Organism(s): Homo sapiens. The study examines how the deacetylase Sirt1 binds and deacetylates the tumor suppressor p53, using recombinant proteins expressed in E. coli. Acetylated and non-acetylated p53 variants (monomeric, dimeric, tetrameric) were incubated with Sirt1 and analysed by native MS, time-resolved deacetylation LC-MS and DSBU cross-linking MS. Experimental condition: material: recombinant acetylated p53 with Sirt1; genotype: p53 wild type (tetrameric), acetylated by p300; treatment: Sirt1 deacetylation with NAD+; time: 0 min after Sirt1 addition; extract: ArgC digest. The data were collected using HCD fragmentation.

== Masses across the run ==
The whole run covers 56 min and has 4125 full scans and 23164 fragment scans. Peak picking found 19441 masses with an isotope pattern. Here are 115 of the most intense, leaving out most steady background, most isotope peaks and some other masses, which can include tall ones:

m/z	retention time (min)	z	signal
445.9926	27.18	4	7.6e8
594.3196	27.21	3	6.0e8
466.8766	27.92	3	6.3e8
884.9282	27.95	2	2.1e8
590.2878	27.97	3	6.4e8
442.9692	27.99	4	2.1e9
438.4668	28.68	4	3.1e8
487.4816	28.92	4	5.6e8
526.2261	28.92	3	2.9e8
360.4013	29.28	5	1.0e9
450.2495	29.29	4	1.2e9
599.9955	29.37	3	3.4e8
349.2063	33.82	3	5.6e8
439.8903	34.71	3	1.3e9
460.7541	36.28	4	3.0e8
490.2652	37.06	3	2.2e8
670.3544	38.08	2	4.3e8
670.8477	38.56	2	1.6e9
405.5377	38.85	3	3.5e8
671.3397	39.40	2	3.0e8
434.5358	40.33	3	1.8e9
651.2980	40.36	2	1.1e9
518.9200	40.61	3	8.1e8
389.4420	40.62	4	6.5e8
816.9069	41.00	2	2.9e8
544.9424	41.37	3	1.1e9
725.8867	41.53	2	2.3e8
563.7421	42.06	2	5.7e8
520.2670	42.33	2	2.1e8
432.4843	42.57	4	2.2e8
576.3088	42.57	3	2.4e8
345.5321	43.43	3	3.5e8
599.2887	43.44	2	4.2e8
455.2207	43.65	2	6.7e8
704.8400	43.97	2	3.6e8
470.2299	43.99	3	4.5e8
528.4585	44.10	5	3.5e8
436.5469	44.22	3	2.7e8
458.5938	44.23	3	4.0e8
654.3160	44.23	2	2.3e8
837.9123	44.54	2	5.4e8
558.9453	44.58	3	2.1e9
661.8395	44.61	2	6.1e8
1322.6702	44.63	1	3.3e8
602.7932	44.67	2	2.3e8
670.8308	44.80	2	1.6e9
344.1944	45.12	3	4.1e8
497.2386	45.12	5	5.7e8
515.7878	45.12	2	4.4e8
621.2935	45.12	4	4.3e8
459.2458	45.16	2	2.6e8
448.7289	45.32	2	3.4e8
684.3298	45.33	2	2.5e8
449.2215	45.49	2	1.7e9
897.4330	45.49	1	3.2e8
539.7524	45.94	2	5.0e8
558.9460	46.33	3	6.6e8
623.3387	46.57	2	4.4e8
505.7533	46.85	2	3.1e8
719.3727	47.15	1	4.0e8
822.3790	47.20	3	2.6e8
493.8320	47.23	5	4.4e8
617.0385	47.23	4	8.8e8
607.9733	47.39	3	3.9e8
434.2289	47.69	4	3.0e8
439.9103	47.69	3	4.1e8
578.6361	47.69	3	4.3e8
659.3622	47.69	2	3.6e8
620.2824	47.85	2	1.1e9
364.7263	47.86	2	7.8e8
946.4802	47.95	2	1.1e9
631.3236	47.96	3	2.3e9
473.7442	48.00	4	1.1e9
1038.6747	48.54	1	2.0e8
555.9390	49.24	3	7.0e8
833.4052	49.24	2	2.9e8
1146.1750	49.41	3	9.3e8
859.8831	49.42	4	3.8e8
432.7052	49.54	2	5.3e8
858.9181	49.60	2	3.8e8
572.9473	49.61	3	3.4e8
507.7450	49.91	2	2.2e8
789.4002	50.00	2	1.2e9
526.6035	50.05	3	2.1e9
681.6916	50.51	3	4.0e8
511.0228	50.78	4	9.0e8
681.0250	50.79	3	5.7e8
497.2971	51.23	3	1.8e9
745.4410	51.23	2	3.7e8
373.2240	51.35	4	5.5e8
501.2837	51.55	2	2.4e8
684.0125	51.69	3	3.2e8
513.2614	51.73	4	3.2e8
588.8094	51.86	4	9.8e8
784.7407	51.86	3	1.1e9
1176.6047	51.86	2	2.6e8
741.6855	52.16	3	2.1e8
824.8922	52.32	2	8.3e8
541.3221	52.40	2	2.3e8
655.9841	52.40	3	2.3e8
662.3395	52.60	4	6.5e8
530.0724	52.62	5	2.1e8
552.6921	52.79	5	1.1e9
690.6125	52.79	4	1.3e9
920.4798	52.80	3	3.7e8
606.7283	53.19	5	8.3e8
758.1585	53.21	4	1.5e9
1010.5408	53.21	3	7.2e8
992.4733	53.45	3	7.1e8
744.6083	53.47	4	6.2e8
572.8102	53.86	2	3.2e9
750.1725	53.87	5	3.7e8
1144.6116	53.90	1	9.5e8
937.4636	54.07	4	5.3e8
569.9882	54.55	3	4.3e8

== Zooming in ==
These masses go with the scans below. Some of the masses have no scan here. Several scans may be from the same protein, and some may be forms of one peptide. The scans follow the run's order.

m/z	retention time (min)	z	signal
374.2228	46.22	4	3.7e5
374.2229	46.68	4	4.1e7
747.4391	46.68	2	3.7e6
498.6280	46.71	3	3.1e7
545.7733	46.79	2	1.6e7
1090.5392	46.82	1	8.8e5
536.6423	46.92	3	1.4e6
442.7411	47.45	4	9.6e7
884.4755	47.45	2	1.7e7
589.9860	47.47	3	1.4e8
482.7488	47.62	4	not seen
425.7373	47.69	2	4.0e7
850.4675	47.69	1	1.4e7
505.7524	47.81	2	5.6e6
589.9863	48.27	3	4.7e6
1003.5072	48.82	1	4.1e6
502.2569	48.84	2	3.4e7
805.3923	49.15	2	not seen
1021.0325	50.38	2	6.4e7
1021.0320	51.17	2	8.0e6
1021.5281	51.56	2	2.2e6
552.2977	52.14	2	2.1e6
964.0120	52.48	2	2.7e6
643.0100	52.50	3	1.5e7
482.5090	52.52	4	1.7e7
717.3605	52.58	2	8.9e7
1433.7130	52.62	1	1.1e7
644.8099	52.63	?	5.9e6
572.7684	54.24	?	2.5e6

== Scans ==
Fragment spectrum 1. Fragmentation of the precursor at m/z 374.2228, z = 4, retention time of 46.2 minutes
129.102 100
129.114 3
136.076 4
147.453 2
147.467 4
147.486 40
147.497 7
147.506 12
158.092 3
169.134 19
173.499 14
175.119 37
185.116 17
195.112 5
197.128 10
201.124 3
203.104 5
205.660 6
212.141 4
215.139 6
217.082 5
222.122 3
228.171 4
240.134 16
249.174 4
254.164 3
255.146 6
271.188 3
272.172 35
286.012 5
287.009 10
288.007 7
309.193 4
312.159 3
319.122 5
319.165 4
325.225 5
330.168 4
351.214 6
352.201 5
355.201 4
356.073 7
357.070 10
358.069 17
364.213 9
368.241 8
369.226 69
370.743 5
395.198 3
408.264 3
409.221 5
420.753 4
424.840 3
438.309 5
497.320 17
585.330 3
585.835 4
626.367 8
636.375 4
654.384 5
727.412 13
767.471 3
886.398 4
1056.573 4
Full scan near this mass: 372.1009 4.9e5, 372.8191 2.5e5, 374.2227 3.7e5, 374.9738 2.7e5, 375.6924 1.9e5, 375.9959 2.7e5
ID: PVKLSEITEKPPR [0.99]
Protein: NAD-dependent protein deacetylase sirtuin-1 (SIRT1, Q96EB6)
Peaks accounted for:
y1	175.119
y2	272.172
y3	369.226
y3^2+	185.116
y4	497.320
y5	626.367
y6	727.412
y6^2+	364.213
y7^2+	420.753
y9	1056.573
y10^2+	585.330
b2	197.128
b3	325.225
b4	438.309
b6	654.384
b7	767.471
y1-NH3	158.092
y2-H2O	254.164
y2-NH3	255.146
y3-H2O	351.214
y3-NH3	352.201
y6-H2O^2+	355.201
b6-H2O	636.375
a2	169.134
PP internal	195.112
LS internal	201.124
IT internal	215.139
SE internal	217.082
VK internal	228.171
LSE-H2O internal	312.159
LSE internal	330.168
imm R	129.114
y10^2+ M+1	585.835

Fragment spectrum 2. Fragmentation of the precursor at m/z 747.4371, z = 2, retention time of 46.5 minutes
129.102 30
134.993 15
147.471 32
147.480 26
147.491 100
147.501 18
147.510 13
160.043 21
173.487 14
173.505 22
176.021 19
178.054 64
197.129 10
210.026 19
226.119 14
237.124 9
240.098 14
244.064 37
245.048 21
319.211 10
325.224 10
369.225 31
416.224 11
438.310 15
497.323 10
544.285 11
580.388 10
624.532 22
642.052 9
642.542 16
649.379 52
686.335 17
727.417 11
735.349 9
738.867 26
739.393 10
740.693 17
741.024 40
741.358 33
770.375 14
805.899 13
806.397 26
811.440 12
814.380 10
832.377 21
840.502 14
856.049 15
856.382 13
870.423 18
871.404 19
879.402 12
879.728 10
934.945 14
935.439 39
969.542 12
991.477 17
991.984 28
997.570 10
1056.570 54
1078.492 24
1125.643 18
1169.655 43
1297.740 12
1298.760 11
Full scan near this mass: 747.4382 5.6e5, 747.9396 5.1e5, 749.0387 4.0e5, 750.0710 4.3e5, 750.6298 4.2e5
Same neutral mass as scan 1, at another charge and at about the same time. Recurring here: scan 1's b2, b3, b4, y3, y4, y6 and y9.
ID: PVKLSEITEKPPR [0.99]
Protein: NAD-dependent protein deacetylase sirtuin-1 (SIRT1, Q96EB6)
Peaks accounted for:
y3	369.225
y4	497.323
y6	727.417
y7	840.502
y8	969.542
y9	1056.570
y10	1169.655
y11	1297.740
y11^2+	649.379
b2	197.129
b3	325.224
b4	438.310
b9	997.570
b10	1125.643

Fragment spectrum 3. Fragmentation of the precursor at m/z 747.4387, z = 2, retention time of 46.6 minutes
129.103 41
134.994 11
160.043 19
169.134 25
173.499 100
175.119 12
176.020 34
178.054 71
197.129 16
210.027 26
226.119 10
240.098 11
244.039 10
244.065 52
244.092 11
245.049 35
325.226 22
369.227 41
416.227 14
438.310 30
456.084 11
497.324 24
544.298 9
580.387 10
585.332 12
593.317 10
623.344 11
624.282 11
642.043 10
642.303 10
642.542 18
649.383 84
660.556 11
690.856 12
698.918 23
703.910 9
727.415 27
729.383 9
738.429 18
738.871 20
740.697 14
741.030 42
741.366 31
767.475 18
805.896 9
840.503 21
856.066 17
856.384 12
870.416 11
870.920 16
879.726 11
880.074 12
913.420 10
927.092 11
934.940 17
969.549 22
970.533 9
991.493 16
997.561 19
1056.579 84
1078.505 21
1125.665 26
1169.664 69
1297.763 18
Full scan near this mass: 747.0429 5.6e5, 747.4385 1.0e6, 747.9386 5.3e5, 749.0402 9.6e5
Same neutral mass as scan 1, at another charge and at about the same time. Recurring here: scan 1's b4, b7, y1, y3, y4, y6, y9 and y10^2+.
ID: PVKLSEITEKPPR [0.99]
Protein: NAD-dependent protein deacetylase sirtuin-1 (SIRT1, Q96EB6)
Peaks accounted for:
y1	175.119
y3	369.227
y4	497.324
y6	727.415
y7	840.503
y8	969.549
y9	1056.579
y10	1169.664
y10^2+	585.332
y11	1297.763
y11^2+	649.383
y12^2+	698.918
b2	197.129
b3	325.226
b4	438.310
b7	767.475
b9	997.561
b10	1125.665
a2	169.134
parent-H2O^2+	738.429

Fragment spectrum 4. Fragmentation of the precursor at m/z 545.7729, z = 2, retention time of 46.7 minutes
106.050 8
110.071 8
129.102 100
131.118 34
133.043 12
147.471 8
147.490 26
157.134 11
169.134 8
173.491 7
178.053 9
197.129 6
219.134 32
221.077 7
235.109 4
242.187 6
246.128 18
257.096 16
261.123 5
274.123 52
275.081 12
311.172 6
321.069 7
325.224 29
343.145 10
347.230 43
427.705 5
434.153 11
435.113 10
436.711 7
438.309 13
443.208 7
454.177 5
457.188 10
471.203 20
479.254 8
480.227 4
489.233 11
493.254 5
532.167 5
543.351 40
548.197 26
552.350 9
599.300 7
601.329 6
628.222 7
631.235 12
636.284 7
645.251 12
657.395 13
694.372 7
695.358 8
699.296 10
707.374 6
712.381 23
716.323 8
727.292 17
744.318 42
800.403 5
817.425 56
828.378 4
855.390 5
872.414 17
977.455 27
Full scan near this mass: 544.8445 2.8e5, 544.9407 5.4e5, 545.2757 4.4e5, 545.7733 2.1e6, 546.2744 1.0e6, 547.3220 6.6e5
ID: LC[+57.0215]C[+57.0215]NPVKLS [0.99]
Protein: NAD-dependent protein deacetylase sirtuin-1 (SIRT1, Q96EB6)
Peaks accounted for:
y1	106.050
y2	219.134
y3	347.230
y5	543.351
y6	657.395
y7	817.425
y8	977.455
y8^2+	489.233
b2	274.123
b3	434.153
b4	548.197
b5	645.251
b6	744.318
b7	872.414
b7^2+	436.711
b8^2+	493.254
y7-NH3	800.403
y8-H2O^2+	480.227
b5-NH3	628.222
b6-NH3	727.292
b7-NH3	855.390
b7-H2O^2+	427.705
a2	246.128
a6	716.323
PV-CO internal	169.134
PV internal	197.129
KL internal	242.187
C[+57.0215]N internal	275.081
NPV internal	311.172
C[+57.0215]C[+57.0215] internal	321.069
PVK internal	325.224
C[+57.0215]C[+57.0215]N internal	435.113
PVKL internal	438.309
C[+57.0215]NPV internal	471.203
C[+57.0215]C[+57.0215]NP internal	532.167
imm C(cam)	133.043

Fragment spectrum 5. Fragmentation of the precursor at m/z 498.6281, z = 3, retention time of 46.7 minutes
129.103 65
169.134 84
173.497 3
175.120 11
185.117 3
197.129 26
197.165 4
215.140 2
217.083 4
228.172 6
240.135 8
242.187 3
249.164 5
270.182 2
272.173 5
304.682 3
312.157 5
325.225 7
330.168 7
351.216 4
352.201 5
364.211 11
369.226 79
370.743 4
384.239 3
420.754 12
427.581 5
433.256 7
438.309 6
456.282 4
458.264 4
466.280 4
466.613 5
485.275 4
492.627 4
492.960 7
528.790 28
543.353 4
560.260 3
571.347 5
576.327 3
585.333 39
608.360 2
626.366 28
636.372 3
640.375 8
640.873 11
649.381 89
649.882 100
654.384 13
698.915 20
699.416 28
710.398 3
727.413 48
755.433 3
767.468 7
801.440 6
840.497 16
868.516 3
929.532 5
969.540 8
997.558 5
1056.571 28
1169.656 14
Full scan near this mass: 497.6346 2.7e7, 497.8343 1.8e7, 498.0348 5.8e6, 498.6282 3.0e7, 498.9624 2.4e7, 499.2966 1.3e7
Same neutral mass as scan 1, in a different charge state. Shared peaks include that scan's y3, y3^2+, y5, y6, y6^2+, y7^2+, y9 and y10^2+.
ID: PVKLSEITEKPPR [0.99]
Protein: NAD-dependent protein deacetylase sirtuin-1 (SIRT1, Q96EB6)
Peaks accounted for:
y1	175.120
y2	272.173
y3	369.226
y3^2+	185.117
y4^2+	249.164
y5	626.366
y6	727.413
y6^2+	364.211
y7	840.497
y7^2+	420.754
y8	969.540
y8^2+	485.275
y9	1056.571
y9^2+	528.790
y10	1169.656
y10^2+	585.333
y11^2+	649.381
y11^3+	433.256
y12^2+	698.915
y12^3+	466.280
b2	197.129
b3	325.225
b4	438.309
b6	654.384
b7	767.468
b7^2+	384.239
b8	868.516
b9	997.558
y3-H2O	351.216
y3-NH3	352.201
y5-H2O	608.360
y5-H2O^2+	304.682
y10-H2O^2+	576.327
y11-H2O^2+	640.375
y11-NH3^2+	640.873
b6-H2O	636.372
a2	169.134
parent-H2O^3+	492.627
IT internal	215.140
SE internal	217.083
VK internal	228.172
KL internal	242.187
LSE-H2O internal	312.157
LSE internal	330.168
KLSE internal	458.264
y12^3+ M+1	466.613
parent-H2O^3+ M+1	492.960
y11^2+ M+1	649.882
y12^2+ M+1	699.416

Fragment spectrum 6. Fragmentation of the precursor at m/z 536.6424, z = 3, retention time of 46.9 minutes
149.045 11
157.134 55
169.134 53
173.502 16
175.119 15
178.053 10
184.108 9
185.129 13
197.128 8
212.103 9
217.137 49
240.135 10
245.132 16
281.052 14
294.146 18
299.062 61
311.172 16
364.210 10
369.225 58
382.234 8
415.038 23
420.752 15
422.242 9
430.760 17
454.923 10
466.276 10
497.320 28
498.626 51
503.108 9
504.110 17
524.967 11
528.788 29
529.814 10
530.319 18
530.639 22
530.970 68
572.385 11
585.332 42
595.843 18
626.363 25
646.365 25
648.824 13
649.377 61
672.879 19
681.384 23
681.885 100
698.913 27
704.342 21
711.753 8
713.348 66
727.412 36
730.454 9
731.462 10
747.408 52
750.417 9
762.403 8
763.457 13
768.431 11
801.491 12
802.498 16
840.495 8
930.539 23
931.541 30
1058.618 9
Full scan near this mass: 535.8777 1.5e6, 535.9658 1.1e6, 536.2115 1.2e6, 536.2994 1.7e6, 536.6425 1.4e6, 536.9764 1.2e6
Compared with scan 3, this peptide measures about 114.04 Da heavier. Recurring here: that scan's y1, y3, y4, y6, y7, y10^2+, y11^2+ and y12^2+. Moved by the same mass: scan 3's b2 to 311.172 (b3 here).
ID: NPVKLSEITEKPPR [0.99]
Protein: NAD-dependent protein deacetylase sirtuin-1 (SIRT1, Q96EB6)
Peaks accounted for:
y1	175.119
y3	369.225
y4	497.320
y5	626.363
y6	727.412
y6^2+	364.210
y7	840.495
y7^2+	420.752
y9^2+	528.788
y10^2+	585.332
y11^2+	649.377
y12^2+	698.913
y12^3+	466.276
y13^3+	498.626
b2	212.103
b3	311.172
b7	768.431
b3-NH3	294.146
b4-NH3	422.242
b7-H2O	750.417
a2	184.108
parent-H2O^3+	530.639
parent-NH3^3+	530.970

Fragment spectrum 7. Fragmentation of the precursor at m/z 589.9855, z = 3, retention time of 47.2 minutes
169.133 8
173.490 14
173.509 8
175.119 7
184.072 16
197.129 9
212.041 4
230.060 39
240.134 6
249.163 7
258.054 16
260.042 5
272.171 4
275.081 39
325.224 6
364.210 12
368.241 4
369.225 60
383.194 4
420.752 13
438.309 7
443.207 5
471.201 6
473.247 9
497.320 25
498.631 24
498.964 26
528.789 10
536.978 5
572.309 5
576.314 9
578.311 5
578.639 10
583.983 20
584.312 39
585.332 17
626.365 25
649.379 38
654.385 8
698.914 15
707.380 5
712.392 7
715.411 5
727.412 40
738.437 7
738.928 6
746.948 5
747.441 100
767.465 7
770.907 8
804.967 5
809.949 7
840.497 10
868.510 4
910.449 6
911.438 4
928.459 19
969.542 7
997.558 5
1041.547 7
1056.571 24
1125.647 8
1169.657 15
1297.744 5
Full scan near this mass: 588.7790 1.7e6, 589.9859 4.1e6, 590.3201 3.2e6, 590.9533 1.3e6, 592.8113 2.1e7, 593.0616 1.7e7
Relative to scan 6, the neutral mass is about 160.03 Da heavier. Recurring here: that scan's y6^2+, y7, y7^2+, y9^2+, y10^2+, y11^2+, y12^2+ and y13^3+. Moved by the same mass: scan 6's b3 to 471.201 (b4 here), b7 to 928.459 (b8 here).
ID: C[+57.0215]NPVKLSEITEKPPR [0.99]
Protein: NAD-dependent protein deacetylase sirtuin-1 (SIRT1, Q96EB6)
Peaks accounted for:
y1	175.119
y2	272.171
y3	369.225
y4	497.320
y4^2+	249.163
y5	626.365
y6	727.412
y6^2+	364.210
y7	840.497
y7^2+	420.752
y8	969.542
y9	1056.571
y9^2+	528.789
y10	1169.657
y10^2+	585.332
y11	1297.744
y11^2+	649.379
y12^2+	698.914
y13^2+	747.441
y13^3+	498.631
b2	275.081
b4	471.201
b8	928.459
b9	1041.547
y13-H2O^2+	738.437
y13-NH3^2+	738.928
b2-NH3	258.054
b8-H2O	910.449
b8-NH3	911.438
a4	443.207
parent-H2O^3+	583.983
parent-NH3^3+	584.312
PV-CO internal	169.133
PV internal	197.129
PVK internal	325.224
PVKL internal	438.309
PVKLSE internal	654.385
y13^3+ M+1	498.964

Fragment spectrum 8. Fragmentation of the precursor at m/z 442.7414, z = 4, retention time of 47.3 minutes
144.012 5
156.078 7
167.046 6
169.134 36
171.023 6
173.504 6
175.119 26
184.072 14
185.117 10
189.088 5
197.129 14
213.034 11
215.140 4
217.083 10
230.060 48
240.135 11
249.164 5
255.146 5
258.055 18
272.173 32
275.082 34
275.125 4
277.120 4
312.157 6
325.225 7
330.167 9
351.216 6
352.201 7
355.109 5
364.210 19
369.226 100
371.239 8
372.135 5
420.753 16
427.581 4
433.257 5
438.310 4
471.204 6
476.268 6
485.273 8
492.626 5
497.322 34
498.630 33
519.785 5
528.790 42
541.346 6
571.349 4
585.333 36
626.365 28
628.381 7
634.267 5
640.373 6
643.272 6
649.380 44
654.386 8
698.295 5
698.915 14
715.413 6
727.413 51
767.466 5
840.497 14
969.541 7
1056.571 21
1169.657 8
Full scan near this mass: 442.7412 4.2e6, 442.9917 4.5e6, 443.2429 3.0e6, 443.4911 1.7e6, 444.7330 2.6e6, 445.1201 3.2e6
Same neutral mass as scan 7, at another charge and at about the same time. Recurring here: that scan's y8, y9, y9^2+, y10, y10^2+, y11^2+, y12^2+ and y13^3+.
ID: C[+57.0215]NPVKLSEITEKPPR [0.99]
Protein: NAD-dependent protein deacetylase sirtuin-1 (SIRT1, Q96EB6)
Peaks accounted for:
y1	175.119
y2	272.173
y3	369.226
y3^2+	185.117
y4	497.322
y4^2+	249.164
y5	626.365
y6	727.413
y6^2+	364.210
y7	840.497
y7^2+	420.753
y8	969.541
y8^2+	485.273
y9	1056.571
y9^2+	528.790
y10	1169.657
y10^2+	585.333
y11^2+	649.380
y11^3+	433.257
y12^2+	698.915
y13^3+	498.630
b2	275.082
b3	372.135
b4	471.204
y2-NH3	255.146
y3-H2O	351.216
y3-NH3	352.201
y8-H2O^2+	476.268
y9-H2O^2+	519.785
y11-H2O^2+	640.373
b2-NH3	258.055
b3-NH3	355.109
PV-CO internal	169.134
SE-CO internal	189.088
PV internal	197.129
IT internal	215.140
SE internal	217.083
LSE-H2O internal	312.157
PVK internal	325.225
LSE internal	330.167
PVKL internal	438.310
PVKLSE internal	654.386

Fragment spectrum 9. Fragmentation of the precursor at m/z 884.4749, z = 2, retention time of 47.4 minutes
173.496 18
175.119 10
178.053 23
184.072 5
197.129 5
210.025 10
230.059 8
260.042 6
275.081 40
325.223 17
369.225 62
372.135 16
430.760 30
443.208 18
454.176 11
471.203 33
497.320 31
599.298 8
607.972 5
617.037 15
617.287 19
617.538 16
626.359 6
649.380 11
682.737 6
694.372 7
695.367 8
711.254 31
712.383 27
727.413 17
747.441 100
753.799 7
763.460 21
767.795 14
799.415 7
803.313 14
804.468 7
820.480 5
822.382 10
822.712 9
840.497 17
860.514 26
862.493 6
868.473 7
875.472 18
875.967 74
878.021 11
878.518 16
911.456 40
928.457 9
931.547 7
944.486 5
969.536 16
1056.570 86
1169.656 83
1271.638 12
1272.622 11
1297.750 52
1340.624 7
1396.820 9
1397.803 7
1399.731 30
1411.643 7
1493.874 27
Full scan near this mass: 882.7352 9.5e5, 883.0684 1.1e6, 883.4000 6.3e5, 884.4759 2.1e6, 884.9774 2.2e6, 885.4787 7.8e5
Same neutral mass as scan 7, in a different charge state and at about the same time. The peaks in common include scan 7's y6, y7, y8, y9, y10, y11, y11^2+ and y13^2+.
ID: C[+57.0215]NPVKLSEITEKPPR [0.99]
Protein: NAD-dependent protein deacetylase sirtuin-1 (SIRT1, Q96EB6)
Peaks accounted for:
y1	175.119
y3	369.225
y4	497.320
y5	626.359
y6	727.413
y7	840.497
y8	969.536
y9	1056.570
y10	1169.656
y11	1297.750
y11^2+	649.380
y12	1396.820
y13	1493.874
y13^2+	747.441
y14^2+	804.468
b2	275.081
b3	372.135
b4	471.203
b5	599.298
b6	712.383
b7	799.415
b8	928.457
b11	1271.638
b12	1399.731
b4-NH3	454.176
b6-H2O	694.372
a4	443.208
parent-H2O^2+	875.472
parent-NH3^2+	875.967
PV internal	197.129
PVK internal	325.223

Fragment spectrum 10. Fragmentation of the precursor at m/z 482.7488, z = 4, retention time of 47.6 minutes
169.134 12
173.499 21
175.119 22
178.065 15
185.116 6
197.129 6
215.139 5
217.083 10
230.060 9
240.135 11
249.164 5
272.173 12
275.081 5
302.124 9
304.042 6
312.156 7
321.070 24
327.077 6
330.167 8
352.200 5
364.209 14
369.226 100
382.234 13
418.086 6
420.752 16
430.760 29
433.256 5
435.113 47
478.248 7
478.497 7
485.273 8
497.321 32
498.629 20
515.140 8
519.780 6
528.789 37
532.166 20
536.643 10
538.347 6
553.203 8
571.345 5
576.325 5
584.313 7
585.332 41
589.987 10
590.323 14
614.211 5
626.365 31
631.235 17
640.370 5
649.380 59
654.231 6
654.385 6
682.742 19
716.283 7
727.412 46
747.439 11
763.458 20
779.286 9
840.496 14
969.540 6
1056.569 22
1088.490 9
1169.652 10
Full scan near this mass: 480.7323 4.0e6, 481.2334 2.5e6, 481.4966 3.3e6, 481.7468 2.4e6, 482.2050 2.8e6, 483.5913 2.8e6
Compared with scan 8, this peptide measures about 160.03 Da heavier. The peaks in common include scan 8's y8^2+, y9, y9^2+, y10, y10^2+, y11^2+, y11^3+ and y13^3+. Shifted by that mass: that scan's b2 to 435.113 (b3 here), b3 to 532.166 (b4 here), b4 to 631.235 (b5 here).
ID: C[+57.0215]C[+57.0215]NPVKLSEITEKPPR [0.99]
Protein: NAD-dependent protein deacetylase sirtuin-1 (SIRT1, Q96EB6)
Peaks accounted for:
y1	175.119
y2	272.173
y3	369.226
y3^2+	185.116
y4	497.321
y4^2+	249.164
y5	626.365
y6	727.412
y6^2+	364.209
y7	840.496
y7^2+	420.752
y8	969.540
y8^2+	485.273
y9	1056.569
y9^2+	528.789
y10	1169.652
y10^2+	585.332
y11^2+	649.380
y11^3+	433.256
y13^2+	747.439
y13^3+	498.629
y14^3+	536.643
y15^3+	589.987
b2	321.070
b3	435.113
b4	532.166
b5	631.235
b9	1088.490
y3-NH3	352.200
y9-H2O^2+	519.780
y10-H2O^2+	576.325
y11-H2O^2+	640.370
b3-NH3	418.086
b4-NH3	515.140
b5-NH3	614.211
parent-H2O^4+	478.248
parent-NH3^4+	478.497
PV-CO internal	169.134
PV internal	197.129
IT internal	215.139
SE internal	217.083
C[+57.0215]N internal	275.081
LSE-H2O internal	312.156
LSE internal	330.167
PVKLSE internal	654.385
y15^3+ M+1	590.323

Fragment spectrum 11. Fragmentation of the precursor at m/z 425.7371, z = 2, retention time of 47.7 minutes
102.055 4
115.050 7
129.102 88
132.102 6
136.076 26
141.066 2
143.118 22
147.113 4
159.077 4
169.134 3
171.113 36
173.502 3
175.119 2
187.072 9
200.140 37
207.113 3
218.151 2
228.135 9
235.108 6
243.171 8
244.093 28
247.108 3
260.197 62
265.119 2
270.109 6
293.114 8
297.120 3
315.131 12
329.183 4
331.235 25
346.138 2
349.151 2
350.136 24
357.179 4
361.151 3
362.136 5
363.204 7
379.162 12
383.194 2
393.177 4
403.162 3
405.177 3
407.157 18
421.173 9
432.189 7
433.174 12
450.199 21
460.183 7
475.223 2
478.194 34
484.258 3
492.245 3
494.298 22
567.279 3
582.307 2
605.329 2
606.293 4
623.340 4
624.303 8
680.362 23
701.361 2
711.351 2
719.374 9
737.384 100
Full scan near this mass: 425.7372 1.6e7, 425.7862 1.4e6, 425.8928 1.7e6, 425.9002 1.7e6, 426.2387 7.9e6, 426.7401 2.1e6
ID: LGGEYAKL [0.99]
Protein: NAD-dependent protein deacetylase sirtuin-1 (SIRT1, Q96EB6)
Peaks accounted for:
y1	132.102
y2	260.197
y3	331.235
y4	494.298
y5	623.340
y6	680.362
y7	737.384
b2	171.113
b3	228.135
b4	357.179
b7	719.374
y2-NH3	243.171
y5-H2O	605.329
b7-H2O	701.361
a2	143.118
a3	200.140
a4	329.183
GG internal	115.050
GE-CO internal	159.077
GE internal	187.072
YA-CO internal	207.113
YA internal	235.108
GGE internal	244.093
EY-CO internal	265.119
EY internal	293.114
GEY internal	350.136
YAK internal	363.204
GGEY internal	407.157
GEYA internal	421.173
EYAK internal	492.245
imm E	102.055
imm Y	136.076

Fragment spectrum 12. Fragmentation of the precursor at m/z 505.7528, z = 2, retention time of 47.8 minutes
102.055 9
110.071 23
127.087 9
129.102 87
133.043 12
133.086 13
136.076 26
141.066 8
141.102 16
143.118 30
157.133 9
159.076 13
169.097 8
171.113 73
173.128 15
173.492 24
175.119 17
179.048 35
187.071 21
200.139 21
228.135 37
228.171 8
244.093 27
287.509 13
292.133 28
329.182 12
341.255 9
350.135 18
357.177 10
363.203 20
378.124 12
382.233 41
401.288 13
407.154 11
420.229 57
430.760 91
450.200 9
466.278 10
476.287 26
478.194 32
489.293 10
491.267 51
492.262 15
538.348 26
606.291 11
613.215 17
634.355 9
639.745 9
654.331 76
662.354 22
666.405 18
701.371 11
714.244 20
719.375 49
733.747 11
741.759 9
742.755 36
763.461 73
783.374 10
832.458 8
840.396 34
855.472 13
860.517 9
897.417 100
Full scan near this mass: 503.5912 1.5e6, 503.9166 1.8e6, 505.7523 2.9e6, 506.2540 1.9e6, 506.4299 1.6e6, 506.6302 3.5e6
Relative to scan 11, this peptide measures about 160.03 Da heavier. The peaks in common include scan 11's b2, b3, b4 and b7. Shifted by that mass: that scan's y1 to 292.133 (y2 here), y2 to 420.229 (y3 here), y3 to 491.267 (y4 here), y4 to 654.331 (y5 here), y5 to 783.374 (y6 here).
ID: LGGEYAKLC[+57.0215] [0.99]
Protein: NAD-dependent protein deacetylase sirtuin-1 (SIRT1, Q96EB6)
Peaks accounted for:
y1	179.048
y2	292.133
y3	420.229
y4	491.267
y5	654.331
y6	783.374
y7	840.396
y8	897.417
b2	171.113
b3	228.135
b4	357.177
b7	719.375
b8	832.458
a2	143.118
a3	200.139
a4	329.182
GE-CO internal	159.076
GE internal	187.071
GGE internal	244.093
GEY internal	350.135
YAK internal	363.203
GGEY internal	407.154
YAKL internal	476.287
imm E	102.055
imm C(cam)	133.043
imm Y	136.076

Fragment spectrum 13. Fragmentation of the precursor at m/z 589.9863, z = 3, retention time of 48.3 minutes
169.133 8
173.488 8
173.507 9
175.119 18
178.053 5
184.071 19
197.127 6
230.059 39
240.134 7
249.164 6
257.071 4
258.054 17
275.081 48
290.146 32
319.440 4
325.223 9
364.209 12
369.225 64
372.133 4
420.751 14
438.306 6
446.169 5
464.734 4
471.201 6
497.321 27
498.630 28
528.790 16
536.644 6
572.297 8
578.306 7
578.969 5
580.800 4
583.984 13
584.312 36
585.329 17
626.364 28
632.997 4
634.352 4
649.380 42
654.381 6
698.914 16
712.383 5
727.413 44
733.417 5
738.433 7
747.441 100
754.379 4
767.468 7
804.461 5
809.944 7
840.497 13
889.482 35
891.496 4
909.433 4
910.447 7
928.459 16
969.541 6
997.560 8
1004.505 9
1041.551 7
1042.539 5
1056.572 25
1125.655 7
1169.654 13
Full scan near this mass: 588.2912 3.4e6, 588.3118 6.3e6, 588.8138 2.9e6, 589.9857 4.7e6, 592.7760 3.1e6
Same neutral mass as scan 8, at another charge. Shared peaks include that scan's y8, y9, y9^2+, y10, y10^2+, y11^2+, y12^2+ and y13^3+.
ID: C[+57.0215]NPVKLSEITEKPPR [0.99]
Protein: NAD-dependent protein deacetylase sirtuin-1 (SIRT1, Q96EB6)
Peaks accounted for:
y1	175.119
y3	369.225
y4	497.321
y4^2+	249.164
y5	626.364
y6	727.413
y6^2+	364.209
y7	840.497
y7^2+	420.751
y8	969.541
y9	1056.572
y9^2+	528.790
y10	1169.654
y10^2+	585.329
y11^2+	649.380
y12^2+	698.914
y13^2+	747.441
y13^3+	498.630
y14^2+	804.461
y14^3+	536.644
b2	275.081
b3	372.133
b4	471.201
b6	712.383
b8	928.459
b8^2+	464.734
b9	1041.551
y13-H2O^2+	738.433
b2-H2O	257.071
b2-NH3	258.054
b8-H2O	910.447
parent-H2O^3+	583.984
parent-NH3^3+	584.312
PV-CO internal	169.133
PV internal	197.127
PVK internal	325.223
PVKL internal	438.306
PVKLSE internal	654.381

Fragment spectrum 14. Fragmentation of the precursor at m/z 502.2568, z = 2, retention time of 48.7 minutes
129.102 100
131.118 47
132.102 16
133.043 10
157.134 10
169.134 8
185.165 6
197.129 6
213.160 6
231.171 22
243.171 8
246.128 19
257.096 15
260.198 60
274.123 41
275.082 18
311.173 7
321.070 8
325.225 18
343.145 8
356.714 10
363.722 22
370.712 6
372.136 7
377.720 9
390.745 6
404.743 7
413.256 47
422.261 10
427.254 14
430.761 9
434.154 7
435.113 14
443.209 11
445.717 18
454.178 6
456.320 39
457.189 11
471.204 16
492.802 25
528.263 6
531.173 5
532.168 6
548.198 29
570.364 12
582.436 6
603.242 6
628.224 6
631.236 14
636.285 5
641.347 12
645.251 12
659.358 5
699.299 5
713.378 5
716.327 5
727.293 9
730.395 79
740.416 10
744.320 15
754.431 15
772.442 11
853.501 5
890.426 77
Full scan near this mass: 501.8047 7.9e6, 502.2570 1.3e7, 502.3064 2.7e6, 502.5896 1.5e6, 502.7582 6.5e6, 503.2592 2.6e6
Against scan 4, this peptide measures about 87.03 Da lighter. The peaks in common include that scan's b2, b3, b4, b5 and b6. Shifted by that mass: scan 4's y2 to 132.102 (y1 here), y3 to 260.198 (y2 here), y5 to 456.320 (y4 here), y6 to 570.364 (y5 here), y7 to 730.395 (y6 here).
ID: LC[+57.0215]C[+57.0215]NPVKL [0.99]
Protein: NAD-dependent protein deacetylase sirtuin-1 (SIRT1, Q96EB6)
Peaks accounted for:
y1	132.102
y2	260.198
y4	456.320
y5	570.364
y6	730.395
y7	890.426
y7^2+	445.717
b2	274.123
b3	434.154
b4	548.198
b5	645.251
b6	744.320
y2-NH3	243.171
b4-NH3	531.173
b5-NH3	628.224
b6-NH3	727.293
a2	246.128
a6	716.327
PV-CO internal	169.134
PV internal	197.129
C[+57.0215]N internal	275.082
NPV internal	311.173
C[+57.0215]C[+57.0215] internal	321.070
PVK internal	325.225
C[+57.0215]NP internal	372.136
C[+57.0215]C[+57.0215]N internal	435.113
C[+57.0215]NPV internal	471.204
C[+57.0215]C[+57.0215]NP internal	532.168
imm C(cam)	133.043

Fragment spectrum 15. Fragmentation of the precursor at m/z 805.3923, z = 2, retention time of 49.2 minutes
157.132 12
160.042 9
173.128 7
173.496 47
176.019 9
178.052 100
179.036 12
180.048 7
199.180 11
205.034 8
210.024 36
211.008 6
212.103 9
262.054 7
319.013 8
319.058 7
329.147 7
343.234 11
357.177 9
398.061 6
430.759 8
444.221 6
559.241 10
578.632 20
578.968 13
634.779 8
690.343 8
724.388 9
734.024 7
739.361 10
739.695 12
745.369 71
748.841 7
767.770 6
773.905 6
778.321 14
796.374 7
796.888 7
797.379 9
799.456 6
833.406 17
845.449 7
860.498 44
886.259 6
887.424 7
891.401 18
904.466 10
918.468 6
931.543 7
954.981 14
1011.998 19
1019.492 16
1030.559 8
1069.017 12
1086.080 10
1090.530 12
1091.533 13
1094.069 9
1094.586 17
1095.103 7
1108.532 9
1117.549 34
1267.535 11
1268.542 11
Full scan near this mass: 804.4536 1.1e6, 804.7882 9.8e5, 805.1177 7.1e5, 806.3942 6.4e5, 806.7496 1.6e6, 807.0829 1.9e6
Compared with scan 12, the neutral mass is about 599.28 Da heavier. Recurring here: that scan's b4. Moved by the same mass: that scan's y1 to 778.321 (y6 here), y2 to 891.401 (y7 here), y3 to 1019.492 (y8 here), y4 to 1090.530 (y9 here).
ID: LGGEYAKLC[+57.0215]C[+57.0215]N[+0.9840]PVK [0.80]
Protein: NAD-dependent protein deacetylase sirtuin-1 (SIRT1, Q96EB6), if the peptide is right
Peaks accounted for:
y3	343.234
y6	778.321
y7	891.401
y8	1019.492
y9	1090.530
y13^2+	748.841
b4	357.177
b11	1267.535
parent-H2O^2+	796.374
y9 M+1	1091.533
b11 M+1	1268.542

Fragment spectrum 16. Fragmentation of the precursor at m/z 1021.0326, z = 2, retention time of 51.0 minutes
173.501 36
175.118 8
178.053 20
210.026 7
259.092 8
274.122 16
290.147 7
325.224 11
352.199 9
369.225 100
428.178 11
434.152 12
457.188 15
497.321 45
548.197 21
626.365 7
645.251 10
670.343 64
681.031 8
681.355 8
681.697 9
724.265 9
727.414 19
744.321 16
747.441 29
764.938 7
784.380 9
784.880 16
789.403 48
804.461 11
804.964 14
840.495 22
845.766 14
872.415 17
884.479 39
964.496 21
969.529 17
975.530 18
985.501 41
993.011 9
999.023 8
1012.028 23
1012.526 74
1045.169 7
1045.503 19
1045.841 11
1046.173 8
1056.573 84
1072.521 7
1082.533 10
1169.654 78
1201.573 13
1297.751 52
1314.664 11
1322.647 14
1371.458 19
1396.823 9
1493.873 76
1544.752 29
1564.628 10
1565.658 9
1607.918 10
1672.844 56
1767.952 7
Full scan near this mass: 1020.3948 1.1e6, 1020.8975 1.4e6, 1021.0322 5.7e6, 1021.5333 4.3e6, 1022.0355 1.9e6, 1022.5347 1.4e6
Against scan 10, this peptide measures about 113.08 Da heavier. Recurring here: that scan's y3, y4, y5, y6, y7, y9, y10 and y13^2+. Shifted by that mass: that scan's b2 to 434.152 (b3 here), b3 to 548.197 (b4 here), b4 to 645.251 (b5 here), b5 to 744.321 (b6 here), b9 to 1201.573 (b10 here).
ID: LC[+57.0215]C[+57.0215]NPVKLSEITEKPPR [0.99]
Protein: NAD-dependent protein deacetylase sirtuin-1 (SIRT1, Q96EB6)
Peaks accounted for:
y1	175.118
y3	369.225
y4	497.321
y5	626.365
y6	727.414
y7	840.495
y9	1056.573
y10	1169.654
y11	1297.751
y12	1396.823
y13	1493.873
y13^2+	747.441
y14	1607.918
y14^2+	804.461
y15	1767.952
y15^2+	884.479
y16^2+	964.496
b2	274.122
b3	434.152
b4	548.197
b5	645.251
b6	744.321
b7	872.415
b8	985.501
b9	1072.521
b10	1201.573
b11	1314.664
b13	1544.752
b14	1672.844
y3-NH3	352.199
parent-H2O^2+	1012.028
parent-NH3^2+	1012.526
PVK internal	325.224
y14^2+ M+1	804.964

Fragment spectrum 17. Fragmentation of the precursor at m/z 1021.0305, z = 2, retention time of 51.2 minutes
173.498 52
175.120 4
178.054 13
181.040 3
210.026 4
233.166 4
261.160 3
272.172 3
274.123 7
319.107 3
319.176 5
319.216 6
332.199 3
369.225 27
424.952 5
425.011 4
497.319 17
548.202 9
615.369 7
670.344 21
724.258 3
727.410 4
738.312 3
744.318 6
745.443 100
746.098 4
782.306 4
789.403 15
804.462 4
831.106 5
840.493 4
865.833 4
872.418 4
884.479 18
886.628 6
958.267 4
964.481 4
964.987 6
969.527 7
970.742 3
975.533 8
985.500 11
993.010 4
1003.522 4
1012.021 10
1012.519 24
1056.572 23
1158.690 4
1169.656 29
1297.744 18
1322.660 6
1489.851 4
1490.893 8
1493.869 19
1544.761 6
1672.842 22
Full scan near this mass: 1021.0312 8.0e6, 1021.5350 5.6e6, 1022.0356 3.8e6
The same precursor as scan 16 and at about the same time. The peaks in common include that scan's y7, y9, y10, y11, y13, y14^2+, y15^2+ and y16^2+.
ID: LC[+57.0215]C[+57.0215]NPVKLSEITEKPPR [0.99]
Protein: NAD-dependent protein deacetylase sirtuin-1 (SIRT1, Q96EB6)
Peaks accounted for:
y1	175.120
y2	272.172
y3	369.225
y4	497.319
y6	727.410
y7	840.493
y8	969.527
y9	1056.572
y10	1169.656
y11	1297.744
y13	1493.869
y14^2+	804.462
y15^2+	884.479
y16^2+	964.481
b2	274.123
b4	548.202
b6	744.318
b7	872.418
b8	985.500
b13	1544.761
b14	1672.842
parent-H2O^2+	1012.021
parent-NH3^2+	1012.519
y16^2+ M+1	964.987

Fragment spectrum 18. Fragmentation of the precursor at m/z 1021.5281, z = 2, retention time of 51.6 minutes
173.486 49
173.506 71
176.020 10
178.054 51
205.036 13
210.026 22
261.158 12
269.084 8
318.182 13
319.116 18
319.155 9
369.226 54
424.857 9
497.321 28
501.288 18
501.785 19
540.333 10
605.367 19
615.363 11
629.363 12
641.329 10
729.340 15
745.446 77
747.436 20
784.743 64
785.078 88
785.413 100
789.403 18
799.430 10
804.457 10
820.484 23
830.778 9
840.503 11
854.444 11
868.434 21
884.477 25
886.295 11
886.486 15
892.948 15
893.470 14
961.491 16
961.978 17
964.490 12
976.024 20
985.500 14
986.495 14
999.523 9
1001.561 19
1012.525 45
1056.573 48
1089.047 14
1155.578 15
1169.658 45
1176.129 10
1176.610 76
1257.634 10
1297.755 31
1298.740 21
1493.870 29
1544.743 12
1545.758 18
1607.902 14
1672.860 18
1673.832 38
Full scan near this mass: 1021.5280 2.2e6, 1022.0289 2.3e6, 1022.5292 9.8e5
ID: LC[+57.0215]C[+57.0215]NPVKLSEITEKPPR as its M+1 isotope [0.75]
Protein: NAD-dependent protein deacetylase sirtuin-1 (SIRT1, Q96EB6), if the peptide is right
Peaks accounted for:
y3	369.226
y4	497.321
y7	840.503
y9	1056.573
y10	1169.658
y11	1297.755
y13	1493.870
y13^2+	747.436
y14	1607.902
y14^2+	804.457
y15^2+	884.477
y16^2+	964.490
b8	985.500
b13	1544.743
b14	1672.860
parent-NH3^2+	1012.525
b8 M+1	986.495
b13 M+1	1545.758

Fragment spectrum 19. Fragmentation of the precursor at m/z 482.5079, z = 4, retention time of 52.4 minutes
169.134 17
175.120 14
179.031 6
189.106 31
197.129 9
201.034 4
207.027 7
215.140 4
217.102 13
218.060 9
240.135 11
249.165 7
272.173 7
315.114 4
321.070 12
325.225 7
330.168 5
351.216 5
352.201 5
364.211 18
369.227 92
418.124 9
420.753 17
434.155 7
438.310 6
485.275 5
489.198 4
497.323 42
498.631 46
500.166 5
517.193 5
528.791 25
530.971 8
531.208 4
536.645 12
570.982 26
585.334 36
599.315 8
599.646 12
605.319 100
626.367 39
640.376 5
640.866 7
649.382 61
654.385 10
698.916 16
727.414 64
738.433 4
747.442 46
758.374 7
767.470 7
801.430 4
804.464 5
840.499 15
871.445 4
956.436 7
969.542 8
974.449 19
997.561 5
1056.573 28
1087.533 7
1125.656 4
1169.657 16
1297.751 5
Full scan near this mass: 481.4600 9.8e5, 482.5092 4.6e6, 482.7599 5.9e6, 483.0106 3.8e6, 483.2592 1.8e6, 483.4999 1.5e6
Relative to scan 17, this peptide measures about 114.04 Da lighter. Shared peaks include that scan's y4, y6, y7, y8, y9, y10, y11 and y14^2+. Moved by the same mass: that scan's b4 to 434.155, b7 to 758.374.
ID: LCCNPVKLSEITEKPPR [0.99]
Protein: NAD-dependent protein deacetylase sirtuin-1 (SIRT1, Q96EB6)
Peaks accounted for:
y1	175.120
y2	272.173
y3	369.227
y4	497.323
y4^2+	249.165
y5	626.367
y6	727.414
y6^2+	364.211
y7	840.499
y7^2+	420.753
y8	969.542
y8^2+	485.275
y9	1056.573
y9^2+	528.791
y10	1169.657
y10^2+	585.334
y11	1297.751
y11^2+	649.382
y12^2+	698.916
y13^2+	747.442
y13^3+	498.631
y14^2+	804.464
y14^3+	536.645
y15^3+	570.982
y16^3+	605.319
b2	217.102
b4	434.155
b5	531.208
b7	758.374
b10	1087.533
y3-H2O	351.216
y3-NH3	352.201
y11-H2O^2+	640.376
y11-NH3^2+	640.866
y13-H2O^2+	738.433
a2	189.106
PV-CO internal	169.134
CC-CO internal	179.031
PV internal	197.129
CC internal	207.027
IT internal	215.140
CN internal	218.060
CNP internal	315.114
CCN internal	321.070
PVK internal	325.225
LSE internal	330.168
CCNP internal	418.124
PVKL internal	438.310
PVKLSE internal	654.385

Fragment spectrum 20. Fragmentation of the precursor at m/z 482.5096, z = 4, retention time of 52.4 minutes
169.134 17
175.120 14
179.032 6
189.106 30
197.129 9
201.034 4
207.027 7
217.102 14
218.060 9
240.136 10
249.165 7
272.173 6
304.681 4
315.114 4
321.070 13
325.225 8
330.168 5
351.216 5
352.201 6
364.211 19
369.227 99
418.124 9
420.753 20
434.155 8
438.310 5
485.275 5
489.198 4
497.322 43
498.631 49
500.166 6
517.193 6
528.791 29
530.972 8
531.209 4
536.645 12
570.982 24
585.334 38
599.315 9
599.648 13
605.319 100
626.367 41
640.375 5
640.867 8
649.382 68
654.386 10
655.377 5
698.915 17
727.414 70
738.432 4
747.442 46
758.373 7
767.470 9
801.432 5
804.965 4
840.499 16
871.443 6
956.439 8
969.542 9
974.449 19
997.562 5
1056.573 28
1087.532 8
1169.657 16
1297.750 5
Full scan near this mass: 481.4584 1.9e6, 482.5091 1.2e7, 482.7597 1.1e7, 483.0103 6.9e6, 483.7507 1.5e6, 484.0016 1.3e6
Same precursor as scan 19 and at about the same time. Recurring here: scan 19's y11, y11^2+, y12^2+, y13^2+, y13^3+, y14^3+, y15^3+ and y16^3+.
ID: LCCNPVKLSEITEKPPR [0.99]
Protein: NAD-dependent protein deacetylase sirtuin-1 (SIRT1, Q96EB6)
Peaks accounted for:
y1	175.120
y2	272.173
y3	369.227
y4	497.322
y4^2+	249.165
y5	626.367
y6	727.414
y6^2+	364.211
y7	840.499
y7^2+	420.753
y8	969.542
y8^2+	485.275
y9	1056.573
y9^2+	528.791
y10	1169.657
y10^2+	585.334
y11	1297.750
y11^2+	649.382
y12^2+	698.915
y13^2+	747.442
y13^3+	498.631
y14^3+	536.645
y15^3+	570.982
y16^3+	605.319
b2	217.102
b4	434.155
b5	531.209
b7	758.373
b10	1087.532
y3-H2O	351.216
y3-NH3	352.201
y5-H2O^2+	304.681
y11-H2O^2+	640.375
y11-NH3^2+	640.867
y13-H2O^2+	738.432
a2	189.106
PV-CO internal	169.134
CC-CO internal	179.032
PV internal	197.129
CC internal	207.027
CN internal	218.060
CNP internal	315.114
CCN internal	321.070
PVK internal	325.225
LSE internal	330.168
CCNP internal	418.124
PVKL internal	438.310
PVKLSE internal	654.386

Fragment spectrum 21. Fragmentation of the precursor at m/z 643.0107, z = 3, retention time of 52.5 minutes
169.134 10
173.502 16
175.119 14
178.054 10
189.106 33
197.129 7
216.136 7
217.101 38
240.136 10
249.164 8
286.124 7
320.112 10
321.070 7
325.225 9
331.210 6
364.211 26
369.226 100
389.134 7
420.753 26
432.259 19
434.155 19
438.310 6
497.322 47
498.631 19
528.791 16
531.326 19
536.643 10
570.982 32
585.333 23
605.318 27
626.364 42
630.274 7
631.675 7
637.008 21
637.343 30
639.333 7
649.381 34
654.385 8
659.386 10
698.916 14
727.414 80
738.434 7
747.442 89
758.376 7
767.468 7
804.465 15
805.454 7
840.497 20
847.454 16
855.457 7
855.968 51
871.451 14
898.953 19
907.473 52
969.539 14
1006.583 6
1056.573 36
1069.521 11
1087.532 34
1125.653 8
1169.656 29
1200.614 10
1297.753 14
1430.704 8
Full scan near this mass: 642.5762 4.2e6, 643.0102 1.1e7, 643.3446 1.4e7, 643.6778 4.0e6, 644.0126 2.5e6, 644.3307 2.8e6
Same neutral mass as scan 20, in a different charge state and at about the same time. Shared peaks include that scan's y10^2+, y11, y11^2+, y12^2+, y13^2+, y14^3+, y15^3+ and y16^3+.
ID: LCCNPVKLSEITEKPPR [0.99]
Protein: NAD-dependent protein deacetylase sirtuin-1 (SIRT1, Q96EB6)
Peaks accounted for:
y1	175.119
y3	369.226
y4	497.322
y4^2+	249.164
y5	626.364
y6	727.414
y6^2+	364.211
y7	840.497
y7^2+	420.753
y8	969.539
y9	1056.573
y9^2+	528.791
y10	1169.656
y10^2+	585.333
y11	1297.753
y11^2+	649.381
y12^2+	698.916
y13^2+	747.442
y14^2+	804.465
y14^3+	536.643
y15^2+	855.968
y15^3+	570.982
y16^2+	907.473
y16^3+	605.318
b2	217.101
b3	320.112
b4	434.155
b6	630.274
b7	758.376
b8	871.451
b10	1087.532
b11	1200.614
b13	1430.704
y13-H2O^2+	738.434
y15-NH3^2+	847.454
y16-NH3^2+	898.953
b10-H2O	1069.521
a2	189.106
parent-H2O^3+	637.008
parent-NH3^3+	637.343
PV-CO internal	169.134
PV internal	197.129
CCN internal	321.070
PVK internal	325.225
PVKL internal	438.310
PVKLSE internal	654.385

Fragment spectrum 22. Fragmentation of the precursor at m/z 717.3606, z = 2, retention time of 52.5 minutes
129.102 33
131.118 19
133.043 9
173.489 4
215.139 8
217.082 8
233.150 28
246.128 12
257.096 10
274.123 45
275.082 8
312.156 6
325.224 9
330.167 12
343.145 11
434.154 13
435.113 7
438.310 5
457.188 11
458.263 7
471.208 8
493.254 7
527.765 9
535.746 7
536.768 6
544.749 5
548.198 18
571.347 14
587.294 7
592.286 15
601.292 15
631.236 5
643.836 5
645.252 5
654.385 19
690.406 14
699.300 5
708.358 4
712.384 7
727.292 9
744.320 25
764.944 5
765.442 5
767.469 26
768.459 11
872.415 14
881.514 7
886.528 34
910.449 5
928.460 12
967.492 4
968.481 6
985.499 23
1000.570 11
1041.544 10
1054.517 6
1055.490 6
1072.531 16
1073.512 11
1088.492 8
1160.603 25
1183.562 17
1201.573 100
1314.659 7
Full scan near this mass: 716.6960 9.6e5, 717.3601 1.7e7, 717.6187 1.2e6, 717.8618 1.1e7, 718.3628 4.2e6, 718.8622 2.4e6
Compared with scan 4, this peptide measures about 343.18 Da heavier. Shared peaks include that scan's b2, b3, b4, b5, b6, b7 and b8^2+. Moved by the same mass: that scan's y3 to 690.406 (y6 here), y5 to 886.528 (y8 here), y6 to 1000.570 (y9 here), y7 to 1160.603 (y10 here).
ID: LC[+57.0215]C[+57.0215]NPVKLSEIT [0.99]
Protein: NAD-dependent protein deacetylase sirtuin-1 (SIRT1, Q96EB6)
Peaks accounted for:
y2	233.150
y6	690.406
y8	886.528
y9	1000.570
y10	1160.603
b2	274.123
b3	434.154
b4	548.198
b5	645.252
b6	744.320
b7	872.415
b8	985.499
b8^2+	493.254
b9	1072.531
b9^2+	536.768
b10	1201.573
b10^2+	601.292
b11	1314.659
y2-H2O	215.139
b6-NH3	727.292
b8-H2O	967.492
b8-NH3	968.481
b9-H2O	1054.517
b9-H2O^2+	527.765
b10-H2O	1183.562
b10-H2O^2+	592.286
a2	246.128
parent-H2O^2+	708.358
SE internal	217.082
C[+57.0215]N internal	275.082
LSE-H2O internal	312.156
PVK internal	325.224
LSE internal	330.167
C[+57.0215]C[+57.0215]N internal	435.113
PVKL internal	438.310
KLSE internal	458.263
PVKLSE internal	654.385
imm C(cam)	133.043

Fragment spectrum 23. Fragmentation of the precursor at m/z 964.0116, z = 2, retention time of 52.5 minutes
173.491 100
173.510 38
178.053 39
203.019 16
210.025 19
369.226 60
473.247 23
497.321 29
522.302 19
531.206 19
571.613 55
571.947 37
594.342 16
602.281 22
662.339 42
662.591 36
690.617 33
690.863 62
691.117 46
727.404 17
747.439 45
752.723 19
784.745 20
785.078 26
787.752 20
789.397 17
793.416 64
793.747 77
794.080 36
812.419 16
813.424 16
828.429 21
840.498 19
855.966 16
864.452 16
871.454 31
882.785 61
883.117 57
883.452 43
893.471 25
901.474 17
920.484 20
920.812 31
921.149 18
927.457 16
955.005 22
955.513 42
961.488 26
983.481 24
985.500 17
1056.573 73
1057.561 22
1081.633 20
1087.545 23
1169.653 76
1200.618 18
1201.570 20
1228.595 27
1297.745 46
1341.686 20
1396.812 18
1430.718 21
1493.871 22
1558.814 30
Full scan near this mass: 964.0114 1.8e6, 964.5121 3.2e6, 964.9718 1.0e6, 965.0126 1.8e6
The same neutral mass as scan 20, at another charge and at about the same time. The peaks in common include that scan's y3, y4, y6, y7, y9, y10, y11 and y13^2+.
ID: LCCNPVKLSEITEKPPR [0.99]
Protein: NAD-dependent protein deacetylase sirtuin-1 (SIRT1, Q96EB6)
Peaks accounted for:
y3	369.226
y4	497.321
y6	727.404
y7	840.498
y9	1056.573
y10	1169.653
y11	1297.745
y12	1396.812
y13	1493.871
y13^2+	747.439
y15^2+	855.966
b5	531.206
b8	871.454
b10	1087.545
b11	1200.618
b13	1430.718
b14	1558.814
b15^2+	828.429
parent-H2O^2+	955.005
parent-NH3^2+	955.513

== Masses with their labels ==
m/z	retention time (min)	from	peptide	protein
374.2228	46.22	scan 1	PVKLSEITEKPPR	SIRT1
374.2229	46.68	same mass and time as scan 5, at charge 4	PVKLSEITEKPPR	SIRT1
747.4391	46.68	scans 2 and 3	PVKLSEITEKPPR	SIRT1
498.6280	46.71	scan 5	PVKLSEITEKPPR	SIRT1
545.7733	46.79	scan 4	LC[+57.0215]C[+57.0215]NPVKLS	SIRT1
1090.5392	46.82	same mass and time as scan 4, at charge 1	LC[+57.0215]C[+57.0215]NPVKLS	SIRT1
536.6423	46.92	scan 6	NPVKLSEITEKPPR	SIRT1
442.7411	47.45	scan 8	C[+57.0215]NPVKLSEITEKPPR	SIRT1
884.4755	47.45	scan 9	C[+57.0215]NPVKLSEITEKPPR	SIRT1
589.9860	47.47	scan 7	C[+57.0215]NPVKLSEITEKPPR	SIRT1
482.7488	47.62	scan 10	C[+57.0215]C[+57.0215]NPVKLSEITEKPPR	SIRT1
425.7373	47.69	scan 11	LGGEYAKL	SIRT1
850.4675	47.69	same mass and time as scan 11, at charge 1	LGGEYAKL	SIRT1
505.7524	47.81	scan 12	LGGEYAKLC[+57.0215]	SIRT1
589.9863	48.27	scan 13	C[+57.0215]NPVKLSEITEKPPR	SIRT1
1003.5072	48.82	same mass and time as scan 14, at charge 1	LC[+57.0215]C[+57.0215]NPVKL	SIRT1
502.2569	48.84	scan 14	LC[+57.0215]C[+57.0215]NPVKL	SIRT1
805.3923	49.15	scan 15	LGGEYAKLC[+57.0215]C[+57.0215]N[+0.9840]PVK (uncertain)	SIRT1, if the peptide is right
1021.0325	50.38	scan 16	LC[+57.0215]C[+57.0215]NPVKLSEITEKPPR	SIRT1
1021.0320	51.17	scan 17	LC[+57.0215]C[+57.0215]NPVKLSEITEKPPR	SIRT1
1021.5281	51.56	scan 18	LC[+57.0215]C[+57.0215]NPVKLSEITEKPPR as its M+1 isotope (uncertain)	SIRT1, if the peptide is right
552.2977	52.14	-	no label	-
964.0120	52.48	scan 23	LCCNPVKLSEITEKPPR	SIRT1
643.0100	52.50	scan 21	LCCNPVKLSEITEKPPR	SIRT1
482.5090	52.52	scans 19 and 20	LCCNPVKLSEITEKPPR	SIRT1
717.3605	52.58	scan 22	LC[+57.0215]C[+57.0215]NPVKLSEIT	SIRT1
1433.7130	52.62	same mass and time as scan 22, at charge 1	LC[+57.0215]C[+57.0215]NPVKLSEIT	SIRT1
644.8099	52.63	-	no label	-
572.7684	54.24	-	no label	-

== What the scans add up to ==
- Scans 1, 2, 3, 4, 5, 6, 7, 8, 9, 10, 11, 12, 13, 14, 16, 17, 19, 20, 21, 22 and 23: 10 peptides of NAD-dependent protein deacetylase sirtuin-1 (SIRT1, Q96EB6). These scans cover residues 493-516 of its 747 residues. Scans 15 and 18 may belong here too.